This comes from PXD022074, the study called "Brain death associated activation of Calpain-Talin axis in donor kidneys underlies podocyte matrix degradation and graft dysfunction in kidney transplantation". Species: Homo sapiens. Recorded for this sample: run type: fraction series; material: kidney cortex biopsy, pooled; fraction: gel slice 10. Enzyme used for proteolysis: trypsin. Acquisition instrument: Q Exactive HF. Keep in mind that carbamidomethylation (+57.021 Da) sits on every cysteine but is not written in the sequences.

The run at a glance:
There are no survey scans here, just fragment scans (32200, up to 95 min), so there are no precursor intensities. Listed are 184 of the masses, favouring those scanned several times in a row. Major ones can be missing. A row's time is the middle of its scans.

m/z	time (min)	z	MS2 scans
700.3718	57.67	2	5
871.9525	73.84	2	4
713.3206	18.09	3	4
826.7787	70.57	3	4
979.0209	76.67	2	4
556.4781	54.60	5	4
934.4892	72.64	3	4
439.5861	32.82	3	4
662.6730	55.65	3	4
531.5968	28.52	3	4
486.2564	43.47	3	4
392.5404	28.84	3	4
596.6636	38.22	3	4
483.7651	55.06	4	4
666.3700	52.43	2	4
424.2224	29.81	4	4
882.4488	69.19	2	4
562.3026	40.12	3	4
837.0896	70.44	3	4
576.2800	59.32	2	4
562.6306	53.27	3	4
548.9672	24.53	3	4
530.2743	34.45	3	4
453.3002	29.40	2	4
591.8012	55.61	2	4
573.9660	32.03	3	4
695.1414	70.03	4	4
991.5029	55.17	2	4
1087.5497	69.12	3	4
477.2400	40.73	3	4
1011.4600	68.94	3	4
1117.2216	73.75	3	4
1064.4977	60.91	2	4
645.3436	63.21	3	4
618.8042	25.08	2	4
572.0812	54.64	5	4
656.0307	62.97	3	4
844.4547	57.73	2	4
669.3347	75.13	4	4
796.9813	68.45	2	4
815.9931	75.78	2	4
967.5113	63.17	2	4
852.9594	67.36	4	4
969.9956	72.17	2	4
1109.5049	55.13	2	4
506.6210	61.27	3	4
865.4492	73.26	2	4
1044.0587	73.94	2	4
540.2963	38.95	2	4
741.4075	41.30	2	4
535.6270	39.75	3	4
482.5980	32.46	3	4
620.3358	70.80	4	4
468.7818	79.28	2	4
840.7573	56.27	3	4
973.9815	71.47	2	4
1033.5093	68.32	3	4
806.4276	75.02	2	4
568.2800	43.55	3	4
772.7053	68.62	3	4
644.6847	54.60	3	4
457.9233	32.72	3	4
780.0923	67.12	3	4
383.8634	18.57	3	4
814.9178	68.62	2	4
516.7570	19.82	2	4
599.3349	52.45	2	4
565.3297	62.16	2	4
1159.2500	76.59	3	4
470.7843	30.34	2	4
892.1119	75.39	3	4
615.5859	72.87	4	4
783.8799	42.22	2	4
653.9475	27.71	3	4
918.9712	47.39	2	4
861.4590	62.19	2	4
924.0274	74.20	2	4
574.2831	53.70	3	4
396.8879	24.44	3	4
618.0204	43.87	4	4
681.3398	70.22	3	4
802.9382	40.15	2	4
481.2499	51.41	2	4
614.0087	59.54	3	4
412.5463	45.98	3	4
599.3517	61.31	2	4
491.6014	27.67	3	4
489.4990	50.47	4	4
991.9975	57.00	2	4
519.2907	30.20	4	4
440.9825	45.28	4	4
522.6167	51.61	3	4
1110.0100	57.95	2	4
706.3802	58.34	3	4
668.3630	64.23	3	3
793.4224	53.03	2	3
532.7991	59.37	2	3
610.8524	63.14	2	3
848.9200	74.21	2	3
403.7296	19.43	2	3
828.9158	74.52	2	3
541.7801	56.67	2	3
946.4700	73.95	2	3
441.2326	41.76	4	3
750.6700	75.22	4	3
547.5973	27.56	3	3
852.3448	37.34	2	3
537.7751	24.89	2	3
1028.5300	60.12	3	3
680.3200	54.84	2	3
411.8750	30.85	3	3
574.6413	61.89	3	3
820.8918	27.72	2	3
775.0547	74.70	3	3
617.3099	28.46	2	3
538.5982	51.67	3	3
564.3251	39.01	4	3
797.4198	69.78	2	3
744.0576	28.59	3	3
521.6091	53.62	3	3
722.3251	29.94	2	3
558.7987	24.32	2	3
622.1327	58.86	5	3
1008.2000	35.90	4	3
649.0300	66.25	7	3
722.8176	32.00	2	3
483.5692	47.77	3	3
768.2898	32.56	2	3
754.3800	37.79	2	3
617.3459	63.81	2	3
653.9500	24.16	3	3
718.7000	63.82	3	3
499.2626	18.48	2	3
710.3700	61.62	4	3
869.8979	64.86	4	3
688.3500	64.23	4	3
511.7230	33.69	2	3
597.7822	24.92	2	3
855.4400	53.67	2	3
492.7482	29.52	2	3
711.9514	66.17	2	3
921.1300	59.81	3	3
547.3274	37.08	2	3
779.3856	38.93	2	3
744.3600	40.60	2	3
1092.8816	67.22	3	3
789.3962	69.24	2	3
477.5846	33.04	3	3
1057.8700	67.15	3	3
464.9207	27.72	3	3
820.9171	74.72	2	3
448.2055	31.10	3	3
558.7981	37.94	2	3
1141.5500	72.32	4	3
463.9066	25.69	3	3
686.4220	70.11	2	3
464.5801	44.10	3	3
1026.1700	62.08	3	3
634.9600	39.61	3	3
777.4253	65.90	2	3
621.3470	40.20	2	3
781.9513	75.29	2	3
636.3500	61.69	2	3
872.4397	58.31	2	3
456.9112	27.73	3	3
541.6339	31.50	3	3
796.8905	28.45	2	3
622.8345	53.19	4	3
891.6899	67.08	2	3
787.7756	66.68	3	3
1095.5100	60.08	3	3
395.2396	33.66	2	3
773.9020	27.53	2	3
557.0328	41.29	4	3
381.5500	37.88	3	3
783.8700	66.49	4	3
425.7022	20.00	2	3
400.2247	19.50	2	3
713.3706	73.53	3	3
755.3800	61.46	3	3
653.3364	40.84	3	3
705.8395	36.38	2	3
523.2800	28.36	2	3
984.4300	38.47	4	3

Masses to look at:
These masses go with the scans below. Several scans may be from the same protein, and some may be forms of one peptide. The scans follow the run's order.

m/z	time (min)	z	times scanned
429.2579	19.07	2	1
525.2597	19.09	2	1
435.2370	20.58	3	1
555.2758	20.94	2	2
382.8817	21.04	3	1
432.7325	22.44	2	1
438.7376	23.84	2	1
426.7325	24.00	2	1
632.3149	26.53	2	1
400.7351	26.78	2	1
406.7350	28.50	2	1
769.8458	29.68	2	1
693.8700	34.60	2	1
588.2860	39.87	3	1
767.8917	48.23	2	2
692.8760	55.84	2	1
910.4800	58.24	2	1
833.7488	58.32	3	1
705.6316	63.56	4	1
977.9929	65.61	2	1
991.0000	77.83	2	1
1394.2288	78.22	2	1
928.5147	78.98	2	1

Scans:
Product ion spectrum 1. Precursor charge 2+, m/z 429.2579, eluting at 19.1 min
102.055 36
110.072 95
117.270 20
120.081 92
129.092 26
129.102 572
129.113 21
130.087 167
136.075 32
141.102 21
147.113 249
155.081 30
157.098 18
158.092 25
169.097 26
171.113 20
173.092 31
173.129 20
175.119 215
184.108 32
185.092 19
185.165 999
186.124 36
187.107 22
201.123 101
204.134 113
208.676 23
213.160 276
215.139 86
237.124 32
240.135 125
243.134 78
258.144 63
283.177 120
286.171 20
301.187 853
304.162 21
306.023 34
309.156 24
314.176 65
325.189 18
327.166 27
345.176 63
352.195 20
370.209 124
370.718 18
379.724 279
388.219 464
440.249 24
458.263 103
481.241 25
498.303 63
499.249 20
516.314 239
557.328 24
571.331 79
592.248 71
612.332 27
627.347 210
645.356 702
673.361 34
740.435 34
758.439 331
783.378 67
Fragment matches: 102.06 imm(E), 129.10 y1-H2O, 130.09 y1-NH3, 147.11 y1, 155.08 internal PG, 157.10 internal SP-CO, 185.09 internal SP, 185.17 a2, 186.12 y2-H2O, 187.11 y2-NH3, 204.13 y2, 213.16 b2, 215.14 internal LE-CO, 240.14 internal EK-H2O, 243.13 internal LE, 258.14 internal EK, 283.18 y3-H2O, 301.19 y3, 314.18 y6-H2O²⁺, 327.17 internal EKS-H2O, 345.18 internal EKS, 370.21 y4-H2O, 370.72 y7-H2O²⁺, 379.72 y7²⁺, 388.22 y4, 458.26 internal LEKS, 498.30 y5-H2O, 516.31 y5, 557.33 b5, 627.35 y6-H2O, 645.36 y6, 740.44 y7-H2O, 758.44 y7
Best match: VLEKSPGK
Assignment confidence: 99%
Close rivals: none

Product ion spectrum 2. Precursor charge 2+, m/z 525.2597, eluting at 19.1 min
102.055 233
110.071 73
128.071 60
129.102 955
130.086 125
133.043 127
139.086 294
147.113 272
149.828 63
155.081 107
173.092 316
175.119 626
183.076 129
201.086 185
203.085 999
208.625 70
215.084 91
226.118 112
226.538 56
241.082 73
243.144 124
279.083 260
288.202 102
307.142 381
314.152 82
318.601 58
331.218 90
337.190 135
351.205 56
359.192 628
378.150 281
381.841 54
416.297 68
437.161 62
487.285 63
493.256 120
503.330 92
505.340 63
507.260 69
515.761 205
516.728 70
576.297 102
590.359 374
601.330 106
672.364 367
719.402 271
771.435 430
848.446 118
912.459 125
Fragment matches: 129.10 y1-H2O, 130.09 y1-NH3, 147.11 y1, 215.08 b2-CH4SO, 279.08 b2, 314.15 b3-CH4SO, 359.19 y3, 378.15 b3, 487.29 y4, 493.26 precursor-CH4SO²⁺, 601.33 y5, 672.36 y6, 771.44 y7
Best match: M(+15.99)MVANKPDK
Assignment confidence: 65%
Close rivals: MM(+15.99)VANKPDK [35%]
Further peaks fit a co-eluting peptide: EAEESSKIR, charge 2, m/z 524.77; its peaks: 175.12 y1, 201.09 b2, 288.20 y2, 416.30 y3, 503.33 y4, 590.36 y5, 719.40 y6, 848.45 y7

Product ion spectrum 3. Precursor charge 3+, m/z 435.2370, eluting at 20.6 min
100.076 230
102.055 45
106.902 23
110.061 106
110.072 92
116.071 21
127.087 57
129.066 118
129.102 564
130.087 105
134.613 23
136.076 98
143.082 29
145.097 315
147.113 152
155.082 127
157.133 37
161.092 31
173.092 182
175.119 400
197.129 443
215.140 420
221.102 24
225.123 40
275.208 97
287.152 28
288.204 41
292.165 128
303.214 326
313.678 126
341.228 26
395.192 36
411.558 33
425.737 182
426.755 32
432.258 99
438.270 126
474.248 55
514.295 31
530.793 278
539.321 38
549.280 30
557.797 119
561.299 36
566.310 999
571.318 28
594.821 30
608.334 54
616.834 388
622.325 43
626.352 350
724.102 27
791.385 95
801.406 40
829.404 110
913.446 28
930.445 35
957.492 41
Fragment matches: 102.06 imm(E), 145.10 a2, 155.08 b2-H2O, 173.09 b2, 175.12 y1, 303.21 y2, 341.23 internal AIR, 411.56 y10³⁺, 432.26 y3, 474.25 y7²⁺, 530.79 y8²⁺, 557.80 y9-NH3²⁺, 561.30 y4, 566.31 y9²⁺, 616.83 y10²⁺, 791.39 y6
Best match: ATAIRTEEEKR
Assignment confidence: 99%
Close rivals: none

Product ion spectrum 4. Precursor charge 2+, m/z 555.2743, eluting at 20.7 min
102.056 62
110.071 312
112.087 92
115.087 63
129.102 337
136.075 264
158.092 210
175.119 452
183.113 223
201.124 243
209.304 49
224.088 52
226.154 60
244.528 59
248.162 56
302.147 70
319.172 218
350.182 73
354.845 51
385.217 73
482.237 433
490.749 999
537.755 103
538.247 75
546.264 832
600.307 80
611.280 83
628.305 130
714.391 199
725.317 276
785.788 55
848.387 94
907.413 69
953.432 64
Fragment matches: 102.06 a1, 112.09 imm(R-NH3), 136.08 imm(Y), 158.09 y1-NH3, 175.12 y1, 201.12 a2, 302.15 y3-NH3, 319.17 y3, 385.22 b3, 482.24 y4, 490.75 y8²⁺, 546.26 precursor-H2O²⁺, 600.31 a5, 611.28 y5, 628.31 b5, 725.32 y6, 848.39 b7
Best match: EVRNEYGSR
Assignment confidence: 90%
Close rivals: none

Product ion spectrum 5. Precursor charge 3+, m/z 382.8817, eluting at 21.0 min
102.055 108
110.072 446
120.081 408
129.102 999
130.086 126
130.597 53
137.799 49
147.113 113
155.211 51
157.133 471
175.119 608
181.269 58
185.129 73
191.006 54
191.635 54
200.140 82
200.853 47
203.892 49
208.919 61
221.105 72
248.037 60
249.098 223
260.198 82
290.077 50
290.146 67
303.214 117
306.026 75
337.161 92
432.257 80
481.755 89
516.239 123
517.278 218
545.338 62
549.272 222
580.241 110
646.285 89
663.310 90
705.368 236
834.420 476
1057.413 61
Fragment matches: 102.06 imm(E), 157.13 a2, 175.12 y1, 185.13 b2, 303.21 y2, 432.26 y3, 481.76 y7²⁺, 517.28 y8²⁺, 545.34 y4, 705.37 y5, 834.42 y6
Best match: IAKECIEKR
Assignment confidence: 99%
Close rivals: none

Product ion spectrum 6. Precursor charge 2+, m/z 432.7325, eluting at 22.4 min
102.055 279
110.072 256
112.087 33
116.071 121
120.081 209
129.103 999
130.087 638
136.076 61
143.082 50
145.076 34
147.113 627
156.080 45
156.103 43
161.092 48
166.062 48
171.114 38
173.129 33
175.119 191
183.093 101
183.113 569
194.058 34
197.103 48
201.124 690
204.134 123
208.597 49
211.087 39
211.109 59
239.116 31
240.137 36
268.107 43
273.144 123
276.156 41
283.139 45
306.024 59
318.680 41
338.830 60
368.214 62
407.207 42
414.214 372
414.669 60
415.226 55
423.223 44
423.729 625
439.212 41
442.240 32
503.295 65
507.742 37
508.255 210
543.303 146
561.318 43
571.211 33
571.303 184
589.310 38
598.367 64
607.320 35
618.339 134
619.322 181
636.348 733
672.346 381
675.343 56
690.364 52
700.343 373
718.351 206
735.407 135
Fragment matches: 102.06 a1, 112.09 imm(R-NH3), 120.08 imm(F), 129.10 y1-H2O, 130.09 y1-NH3, 147.11 y1, 201.12 a2, 211.11 b2-H2O, 276.16 y2, 318.68 y5²⁺, 368.21 y6²⁺, 423.22 y3, 423.73 precursor-H2O²⁺, 442.24 b4, 561.32 y4-H2O, 571.30 b5-H2O, 589.31 b5, 618.34 y5-H2O, 619.32 y5-NH3, 636.35 y5, 700.34 b6-H2O, 718.35 b6, 735.41 y6
Best match: EVGRFEK
Assignment confidence: 95%
Close rivals: none

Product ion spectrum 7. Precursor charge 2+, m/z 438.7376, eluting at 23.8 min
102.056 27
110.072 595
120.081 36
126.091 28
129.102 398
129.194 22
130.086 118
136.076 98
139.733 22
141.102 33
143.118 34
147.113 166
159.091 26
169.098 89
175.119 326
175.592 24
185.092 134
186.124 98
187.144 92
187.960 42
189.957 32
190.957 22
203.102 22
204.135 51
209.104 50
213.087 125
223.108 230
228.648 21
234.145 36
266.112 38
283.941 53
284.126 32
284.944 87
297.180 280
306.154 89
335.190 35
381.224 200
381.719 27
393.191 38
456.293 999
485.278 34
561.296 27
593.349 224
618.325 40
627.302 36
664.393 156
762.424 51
Fragment matches: 110.07 imm(H), 141.10 internal PA-CO, 169.10 internal PA, 175.12 y1, 185.09 a2, 209.10 internal AH, 213.09 b2, 228.65 y4²⁺, 266.11 b3-H2O, 284.13 b3, 297.18 y5²⁺, 306.15 internal PAH, 381.22 y7²⁺, 456.29 y4, 593.35 y5, 664.39 y6
Best match: DPAHPALR
Assignment confidence: 95%
Close rivals: none

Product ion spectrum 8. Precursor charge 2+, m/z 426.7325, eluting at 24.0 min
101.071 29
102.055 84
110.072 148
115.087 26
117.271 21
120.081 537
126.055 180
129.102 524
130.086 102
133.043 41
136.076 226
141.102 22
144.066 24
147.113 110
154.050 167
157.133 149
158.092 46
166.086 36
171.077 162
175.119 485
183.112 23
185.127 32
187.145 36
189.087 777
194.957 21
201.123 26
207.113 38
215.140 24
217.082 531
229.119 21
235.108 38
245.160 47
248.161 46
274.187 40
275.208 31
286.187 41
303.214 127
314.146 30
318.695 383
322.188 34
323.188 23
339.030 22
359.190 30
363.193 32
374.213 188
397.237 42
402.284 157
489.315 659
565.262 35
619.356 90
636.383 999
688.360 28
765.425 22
Fragment matches: 102.06 imm(E), 120.08 imm(F), 158.09 y1-NH3, 175.12 y1, 189.09 a2, 207.11 internal FS-CO, 217.08 b2, 235.11 internal FS, 245.16 y4²⁺, 286.19 y2-NH3, 303.21 y2, 318.70 y5²⁺, 374.21 y6-H2O²⁺, 402.28 y3, 489.32 y4, 619.36 y5-NH3, 636.38 y5, 765.43 y6
Best match: SEFSVKR
Assignment confidence: 99%
Close rivals: none

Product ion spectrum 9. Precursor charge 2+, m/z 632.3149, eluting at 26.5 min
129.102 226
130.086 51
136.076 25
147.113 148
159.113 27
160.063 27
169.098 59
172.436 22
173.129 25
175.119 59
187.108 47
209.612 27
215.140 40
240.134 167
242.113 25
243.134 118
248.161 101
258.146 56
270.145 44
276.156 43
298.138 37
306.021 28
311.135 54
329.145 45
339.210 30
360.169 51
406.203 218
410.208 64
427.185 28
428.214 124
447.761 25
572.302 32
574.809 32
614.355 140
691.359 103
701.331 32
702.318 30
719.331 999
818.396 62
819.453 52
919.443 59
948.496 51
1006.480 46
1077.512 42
Fragment matches: 159.11 a2, 169.10 b2-H2O, 175.12 y1, 187.11 b2, 240.13 b3-H2O, 258.15 b3, 360.17 y7²⁺, 406.20 y4, 428.21 b5-H2O, 719.33 y7, 818.40 y8, 919.44 y9, 1006.48 y10, 1077.51 y11
Best match: VSASTVPTDGSSR
Assignment confidence: 99%
Close rivals: none

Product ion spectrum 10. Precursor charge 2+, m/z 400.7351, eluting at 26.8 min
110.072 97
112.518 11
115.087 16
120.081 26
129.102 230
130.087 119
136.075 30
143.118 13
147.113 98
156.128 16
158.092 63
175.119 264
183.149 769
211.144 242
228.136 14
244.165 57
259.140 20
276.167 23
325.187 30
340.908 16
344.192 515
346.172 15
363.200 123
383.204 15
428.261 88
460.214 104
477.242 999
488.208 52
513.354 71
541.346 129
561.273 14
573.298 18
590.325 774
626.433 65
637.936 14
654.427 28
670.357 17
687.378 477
Fragment matches: 158.09 y1-NH3, 175.12 y1, 183.15 a2, 211.14 b2, 228.14 internal IN, 259.14 y2-NH3, 276.17 y2, 325.19 internal PIN, 344.19 y6²⁺, 346.17 y3-NH3, 363.20 y3, 460.21 y4-NH3, 477.24 y4, 573.30 y5-NH3, 590.33 y5, 670.36 y6-NH3, 687.38 y6
Best match: LPINSTR
Assignment confidence: 99%
Close rivals: none

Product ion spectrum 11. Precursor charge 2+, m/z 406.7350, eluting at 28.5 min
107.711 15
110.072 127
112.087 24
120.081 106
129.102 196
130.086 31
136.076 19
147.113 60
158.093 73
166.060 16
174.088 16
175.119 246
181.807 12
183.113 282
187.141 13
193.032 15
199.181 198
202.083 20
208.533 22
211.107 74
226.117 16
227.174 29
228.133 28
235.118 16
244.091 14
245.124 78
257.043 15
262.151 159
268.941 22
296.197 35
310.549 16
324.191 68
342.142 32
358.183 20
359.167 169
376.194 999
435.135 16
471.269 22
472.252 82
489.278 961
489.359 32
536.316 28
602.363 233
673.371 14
Fragment matches: 112.09 imm(R-NH3), 158.09 y1-NH3, 175.12 y1, 183.11 a2, 211.11 b2, 228.13 internal QV, 245.12 y2-NH3, 262.15 y2, 296.20 a3, 324.19 b3, 471.27 y4-H2O, 472.25 y4-NH3, 489.28 y4, 602.36 y5
Best match: (-17.03)-QVLQVSR
Assignment confidence: 95%
Close rivals: none

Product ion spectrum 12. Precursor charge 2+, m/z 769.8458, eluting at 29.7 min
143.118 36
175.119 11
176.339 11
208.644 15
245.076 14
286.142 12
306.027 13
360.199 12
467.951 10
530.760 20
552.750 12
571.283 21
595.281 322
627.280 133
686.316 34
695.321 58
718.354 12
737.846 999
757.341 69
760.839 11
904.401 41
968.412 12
Fragment matches: 143.12 a2, 175.12 y1, 286.14 b3, 360.20 y3, 571.28 b5, 595.28 y10-CH4SO²⁺, 627.28 y10²⁺, 718.35 b6, 737.85 precursor-CH4SO²⁺, 757.34 y7-CH4SO, 760.84 precursor-H2O²⁺, 968.41 y8
Best match: AVDERFPGCM(+15.99)QGR
Assignment confidence: 90%
Close rivals: none

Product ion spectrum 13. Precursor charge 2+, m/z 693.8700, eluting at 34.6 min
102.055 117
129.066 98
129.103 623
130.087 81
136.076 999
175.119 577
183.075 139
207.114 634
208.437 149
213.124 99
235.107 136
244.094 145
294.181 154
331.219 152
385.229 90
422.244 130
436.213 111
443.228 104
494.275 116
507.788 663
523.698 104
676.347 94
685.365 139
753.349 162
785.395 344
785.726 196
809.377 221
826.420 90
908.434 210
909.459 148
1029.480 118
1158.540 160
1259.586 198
Fragment matches: no assignments
Best match: not identified

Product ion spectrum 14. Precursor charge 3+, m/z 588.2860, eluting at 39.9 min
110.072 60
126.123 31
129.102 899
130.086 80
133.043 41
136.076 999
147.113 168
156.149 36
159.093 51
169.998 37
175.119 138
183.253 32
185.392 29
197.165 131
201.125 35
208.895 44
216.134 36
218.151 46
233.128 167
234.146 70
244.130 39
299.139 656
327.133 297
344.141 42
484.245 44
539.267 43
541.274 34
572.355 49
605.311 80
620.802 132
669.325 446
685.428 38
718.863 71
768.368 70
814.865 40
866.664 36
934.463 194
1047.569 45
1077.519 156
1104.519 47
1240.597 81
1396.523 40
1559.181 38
Fragment matches: 129.10 y1-H2O, 130.09 y1-NH3, 136.08 imm(Y), 147.11 y1, 216.13 y2-H2O, 234.15 y2, 299.14 a2, 327.13 b2, 484.25 y4, 539.27 y10²⁺, 620.80 y11²⁺, 669.33 y12²⁺, 718.86 y13²⁺, 1077.52 y10, 1240.60 y11
Best match: YYVPYGGPRPESYSK
Assignment confidence: 99%
Close rivals: none

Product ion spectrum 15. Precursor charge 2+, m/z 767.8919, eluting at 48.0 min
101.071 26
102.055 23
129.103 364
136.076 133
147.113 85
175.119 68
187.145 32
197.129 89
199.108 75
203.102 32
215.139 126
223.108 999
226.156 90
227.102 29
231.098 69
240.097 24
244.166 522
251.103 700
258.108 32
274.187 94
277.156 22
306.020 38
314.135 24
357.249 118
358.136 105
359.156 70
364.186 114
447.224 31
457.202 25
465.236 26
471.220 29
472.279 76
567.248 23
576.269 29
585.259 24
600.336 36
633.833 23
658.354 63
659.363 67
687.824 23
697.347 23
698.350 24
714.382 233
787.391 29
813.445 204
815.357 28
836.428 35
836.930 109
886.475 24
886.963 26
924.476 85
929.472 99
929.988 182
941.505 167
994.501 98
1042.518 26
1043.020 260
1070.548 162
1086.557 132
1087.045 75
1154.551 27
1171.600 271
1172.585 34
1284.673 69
Fragment matches: 101.07 imm(Q), 102.06 imm(E), 129.10 y1-H2O, 136.08 imm(Y), 147.11 y1, 187.15 internal LT-CO, 197.13 internal LT-H2O, 203.10 internal TE-CO, 215.14 internal LT, 223.11 a2, 226.16 y2-H2O, 231.10 internal TE, 240.10 internal EQ-H2O, 244.17 y2, 251.10 b2, 258.11 internal EQ, 277.16 internal YL, 357.25 y3, 358.14 internal NQD, 359.16 internal TEQ, 364.19 b3, 447.22 b4-H2O, 457.20 internal VNQD, 465.24 b4, 471.22 internal EQVN, 472.28 y4, 576.27 b5-H2O, 600.34 y5, 633.83 y11-H2O²⁺, 697.35 y6-NH3, 714.38 y6, 813.45 y7, 924.48 y8-NH3, 941.51 y8, 1070.55 y9, 1171.60 y10, 1284.67 y11
Best match: SYLTEQVNQDLPK
Assignment confidence: 99%
Close rivals: none

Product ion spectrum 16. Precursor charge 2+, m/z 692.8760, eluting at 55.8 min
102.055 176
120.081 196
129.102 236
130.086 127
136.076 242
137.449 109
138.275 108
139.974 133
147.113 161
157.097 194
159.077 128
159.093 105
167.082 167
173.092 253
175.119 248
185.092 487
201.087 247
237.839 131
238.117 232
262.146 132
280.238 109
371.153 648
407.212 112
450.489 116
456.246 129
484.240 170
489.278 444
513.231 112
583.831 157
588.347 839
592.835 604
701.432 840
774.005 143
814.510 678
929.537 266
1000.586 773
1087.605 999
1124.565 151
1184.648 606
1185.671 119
Fragment matches: 102.06 imm(E), 157.10 internal PS-CO, 159.08 internal SA, 167.08 internal PS-H2O, 173.09 a2, 175.12 y1, 185.09 internal PS, 201.09 b2, 371.15 internal PSAD, 484.24 internal PSADL, 489.28 y4, 583.83 y11-H2O²⁺, 588.35 y5, 592.84 y11²⁺, 701.43 y6, 814.51 y7, 929.54 y8, 1000.59 y9, 1087.61 y10, 1184.65 y11
Best match: AEPSADLLVNLSR
Assignment confidence: 99%
Close rivals: none

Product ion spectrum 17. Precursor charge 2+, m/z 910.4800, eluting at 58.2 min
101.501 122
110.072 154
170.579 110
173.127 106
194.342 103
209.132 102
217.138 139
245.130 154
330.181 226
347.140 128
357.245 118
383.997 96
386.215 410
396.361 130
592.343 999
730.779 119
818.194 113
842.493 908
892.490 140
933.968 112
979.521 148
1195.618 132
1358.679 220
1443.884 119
Fragment matches: 110.07 imm(H), 245.13 internal PF, 330.18 b3-H2O, 386.22 y4, 842.49 y8, 1195.62 y11, 1358.68 y12
Best match: FSLIYSEHPFIVPGGR via the M+1 peak
Assignment confidence: 90%
Close rivals: none

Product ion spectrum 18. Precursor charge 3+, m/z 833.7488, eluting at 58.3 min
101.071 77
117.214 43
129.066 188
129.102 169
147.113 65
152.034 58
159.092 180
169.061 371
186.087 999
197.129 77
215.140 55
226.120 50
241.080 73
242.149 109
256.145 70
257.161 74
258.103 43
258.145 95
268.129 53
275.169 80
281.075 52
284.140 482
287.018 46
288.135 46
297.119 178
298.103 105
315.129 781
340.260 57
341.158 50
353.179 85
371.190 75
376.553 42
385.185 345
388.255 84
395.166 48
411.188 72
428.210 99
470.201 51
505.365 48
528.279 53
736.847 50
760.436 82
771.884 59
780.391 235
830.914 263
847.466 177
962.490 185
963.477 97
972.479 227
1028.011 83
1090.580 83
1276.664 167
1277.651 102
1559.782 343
Fragment matches: 101.07 imm(Q), 129.10 y1-H2O, 147.11 y1, 159.09 imm(W), 169.06 b2-NH3, 186.09 b2, 242.15 internal LQ, 256.15 internal PW-CO, 257.16 y2-H2O, 258.15 y2-NH3, 275.17 y2, 284.14 internal PW, 288.14 internal WT, 297.12 b3-H2O, 298.10 b3-NH3, 315.13 b3, 353.18 internal QEL-H2O, 371.19 internal QEL, 385.19 internal PWT, 388.26 y3, 411.19 b4-NH3, 428.21 b4, 470.20 internal PADW, 760.44 y6, 771.88 y13-NH3²⁺, 780.39 y13²⁺, 830.91 y14²⁺, 847.47 y7, 962.49 y8, 963.48 y16-H2O²⁺, 972.48 y16²⁺, 1028.01 y17-NH3²⁺, 1090.58 y9, 1276.66 y10, 1559.78 y13
Best match: GQELQPWTPADWKDSPQFLQK
Assignment confidence: 99%
Close rivals: none

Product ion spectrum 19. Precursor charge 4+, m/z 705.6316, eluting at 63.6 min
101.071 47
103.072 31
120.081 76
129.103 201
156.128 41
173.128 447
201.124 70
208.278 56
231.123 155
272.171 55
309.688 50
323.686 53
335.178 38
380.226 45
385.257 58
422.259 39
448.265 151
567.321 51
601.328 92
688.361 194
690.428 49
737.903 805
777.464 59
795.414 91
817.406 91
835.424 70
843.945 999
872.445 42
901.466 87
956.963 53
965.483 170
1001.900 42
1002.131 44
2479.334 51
Fragment matches: 101.07 imm(Q), 120.08 imm(F), 173.13 a2, 201.12 b2, 272.17 y2, 323.69 b6-H2O²⁺, 380.23 b7-H2O²⁺, 385.26 y3, 448.27 b4-H2O, 567.32 b10²⁺, 601.33 y5, 688.36 y6, 737.90 y12²⁺, 777.46 b7, 795.41 y13²⁺, 817.41 y7, 835.42 y14-NH3²⁺, 843.95 y14²⁺, 901.47 y15²⁺, 956.96 y16-NH3²⁺, 965.48 y16²⁺
Best match: TVKHPTLLQDPDLRQFLESSELPR
Assignment confidence: 99%
Close rivals: none

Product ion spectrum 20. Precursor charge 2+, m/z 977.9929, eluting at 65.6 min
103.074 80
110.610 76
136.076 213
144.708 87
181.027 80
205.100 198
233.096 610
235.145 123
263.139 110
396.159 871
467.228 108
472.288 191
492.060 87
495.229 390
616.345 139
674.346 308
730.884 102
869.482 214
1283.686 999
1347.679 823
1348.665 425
Fragment matches: 136.08 imm(Y), 205.10 a2, 233.10 b2, 235.15 internal YV-CO, 263.14 internal YV, 396.16 b3, 472.29 y4, 495.23 b4, 616.35 y6, 674.35 y13²⁺, 730.88 y14²⁺, 869.48 y9, 1283.69 y13-CH4SO, 1347.68 y13
Best match: TMYVLPFSM(+15.99)GPVGSPLSR
Assignment confidence: 90%
Close rivals: none

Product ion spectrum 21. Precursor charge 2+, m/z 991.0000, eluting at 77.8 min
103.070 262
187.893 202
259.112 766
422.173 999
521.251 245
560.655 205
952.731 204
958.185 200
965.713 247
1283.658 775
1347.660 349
Fragment matches: 259.11 b2, 422.17 b3, 521.25 b4, 1347.66 y13
Best match: (+26.02)-TMYVLPFSM(+15.99)GPVGSPLSR
Assignment confidence: 35%
Close rivals: none

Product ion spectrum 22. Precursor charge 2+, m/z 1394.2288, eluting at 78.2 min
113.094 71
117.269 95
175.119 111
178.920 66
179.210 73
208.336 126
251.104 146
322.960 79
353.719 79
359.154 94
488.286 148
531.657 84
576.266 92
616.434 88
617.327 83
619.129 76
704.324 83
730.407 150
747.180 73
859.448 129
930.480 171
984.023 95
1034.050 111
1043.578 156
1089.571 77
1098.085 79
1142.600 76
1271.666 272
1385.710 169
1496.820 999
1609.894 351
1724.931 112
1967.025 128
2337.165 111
Compared with scan 15, the neutral mass is about 1252.67 Da heavier. Recurring here: that scan's b2. Moved by the same mass: scan 15's y2 to 1496.82 (y13 here), y3 to 1609.89 (y14 here), y4 to 1724.93 (y15 here), y6 to 1967.03 (y17 here).
Fragment matches: 175.12 y1, 251.10 b2, 359.15 internal TEQ, 488.29 y4, 576.27 b5-H2O, 617.33 y5, 704.32 b6-H2O, 730.41 y6, 859.45 y7, 930.48 y8, 984.02 y17²⁺, 1043.58 y9, 1271.67 y11, 1385.71 precursor-NH3²⁺, 1496.82 y13, 1609.89 y14, 1724.93 y15, 1967.03 y17
Best match: SYLTEQVNQDLPKEVLAELEALER
Assignment confidence: 99%
Close rivals: none

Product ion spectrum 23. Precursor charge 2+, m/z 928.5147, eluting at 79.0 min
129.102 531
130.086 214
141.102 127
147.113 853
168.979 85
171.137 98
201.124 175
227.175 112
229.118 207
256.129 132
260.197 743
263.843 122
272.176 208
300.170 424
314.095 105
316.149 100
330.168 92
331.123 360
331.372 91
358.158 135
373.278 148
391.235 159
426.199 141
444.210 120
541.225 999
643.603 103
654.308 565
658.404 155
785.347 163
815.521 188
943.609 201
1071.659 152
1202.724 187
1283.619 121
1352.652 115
Fragment matches: 129.10 y1-H2O, 130.09 y1-NH3, 147.11 y1, 201.12 internal SL, 227.18 internal LI, 229.12 internal DL, 260.20 y2, 331.12 internal SQD, 373.28 y3, 426.20 b4, 444.21 internal SQDL, 541.23 b5, 654.31 b6, 658.40 y11²⁺, 785.35 b7, 815.52 y7, 943.61 y8, 1071.66 y9, 1202.72 y10, 1283.62 b11, 1352.65 b12-H2O
Best match: (-17.03)-QVSQDLMQKLESLILK
Assignment confidence: 99%
Close rivals: none

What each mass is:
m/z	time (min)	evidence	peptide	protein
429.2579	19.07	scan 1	VLEKSPGK	MECP2
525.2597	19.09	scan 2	M(+15.99)MVANKPDK (site uncertain)	SNX2
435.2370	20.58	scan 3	ATAIRTEEEKR	NF2
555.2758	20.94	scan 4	EVRNEYGSR	FUBP1
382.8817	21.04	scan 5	IAKECIEKR	PXK
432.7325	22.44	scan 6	EVGRFEK	SNX2
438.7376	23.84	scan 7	DPAHPALR	SIGIRR
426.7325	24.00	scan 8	SEFSVKR	SNX2
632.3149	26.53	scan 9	VSASTVPTDGSSR	MAVS
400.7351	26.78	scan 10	LPINSTR	MAVS
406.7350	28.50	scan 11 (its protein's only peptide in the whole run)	(-17.03)-QVLQVSR	XYLT1 (rests on one peptide)
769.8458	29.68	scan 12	AVDERFPGCM(+15.99)QGR	PCK2
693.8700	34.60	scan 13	no label	-
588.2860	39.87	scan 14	YYVPYGGPRPESYSK	TREH
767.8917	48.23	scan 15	SYLTEQVNQDLPK	PCK2
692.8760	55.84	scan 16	AEPSADLLVNLSR	SIGIRR
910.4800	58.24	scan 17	FSLIYSEHPFIVPGGR via the M+1 peak	TREH
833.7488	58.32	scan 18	GQELQPWTPADWKDSPQFLQK	TREH
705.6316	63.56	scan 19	TVKHPTLLQDPDLRQFLESSELPR	SNX2
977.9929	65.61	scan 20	TMYVLPFSM(+15.99)GPVGSPLSR	PCK2
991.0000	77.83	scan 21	(+26.02)-TMYVLPFSM(+15.99)GPVGSPLSR (only a guess)	PCK2, if the peptide is right
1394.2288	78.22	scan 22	SYLTEQVNQDLPKEVLAELEALER	PCK2
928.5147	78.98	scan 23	(-17.03)-QVSQDLMQKLESLILK	FASTKD5

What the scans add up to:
- Scans 2, 6, 8 and 19: 4 peptides of Sorting nexin-2 (SNX2, O60749). These scans cover residues 176-182, 246-269, 434-442 and 474-480 of its 519 residues.
- Scans 7 and 16: 2 peptides of Single Ig IL-1-related receptor (SIGIRR, Q6IA17). These scans cover residues 208-220 and 267-274 of its 410 residues.
- Scans 9 and 10: 2 peptides of Mitochondrial antiviral-signaling protein (MAVS, Q7Z434). These scans cover residues 349-355 and 372-384 of its 540 residues.
- Scans 12, 15, 20 and 22: 4 peptides of Phosphoenolpyruvate carboxykinase [GTP], mitochondrial (PCK2, Q16822). These scans cover residues 143-173 and 612-635 of its 640 residues. Scan 21 may belong here too.
- Scans 14, 17 and 18: 3 peptides of Trehalase (TREH, O43280). These scans cover residues 98-118, 153-168 and 278-292 of its 583 residues.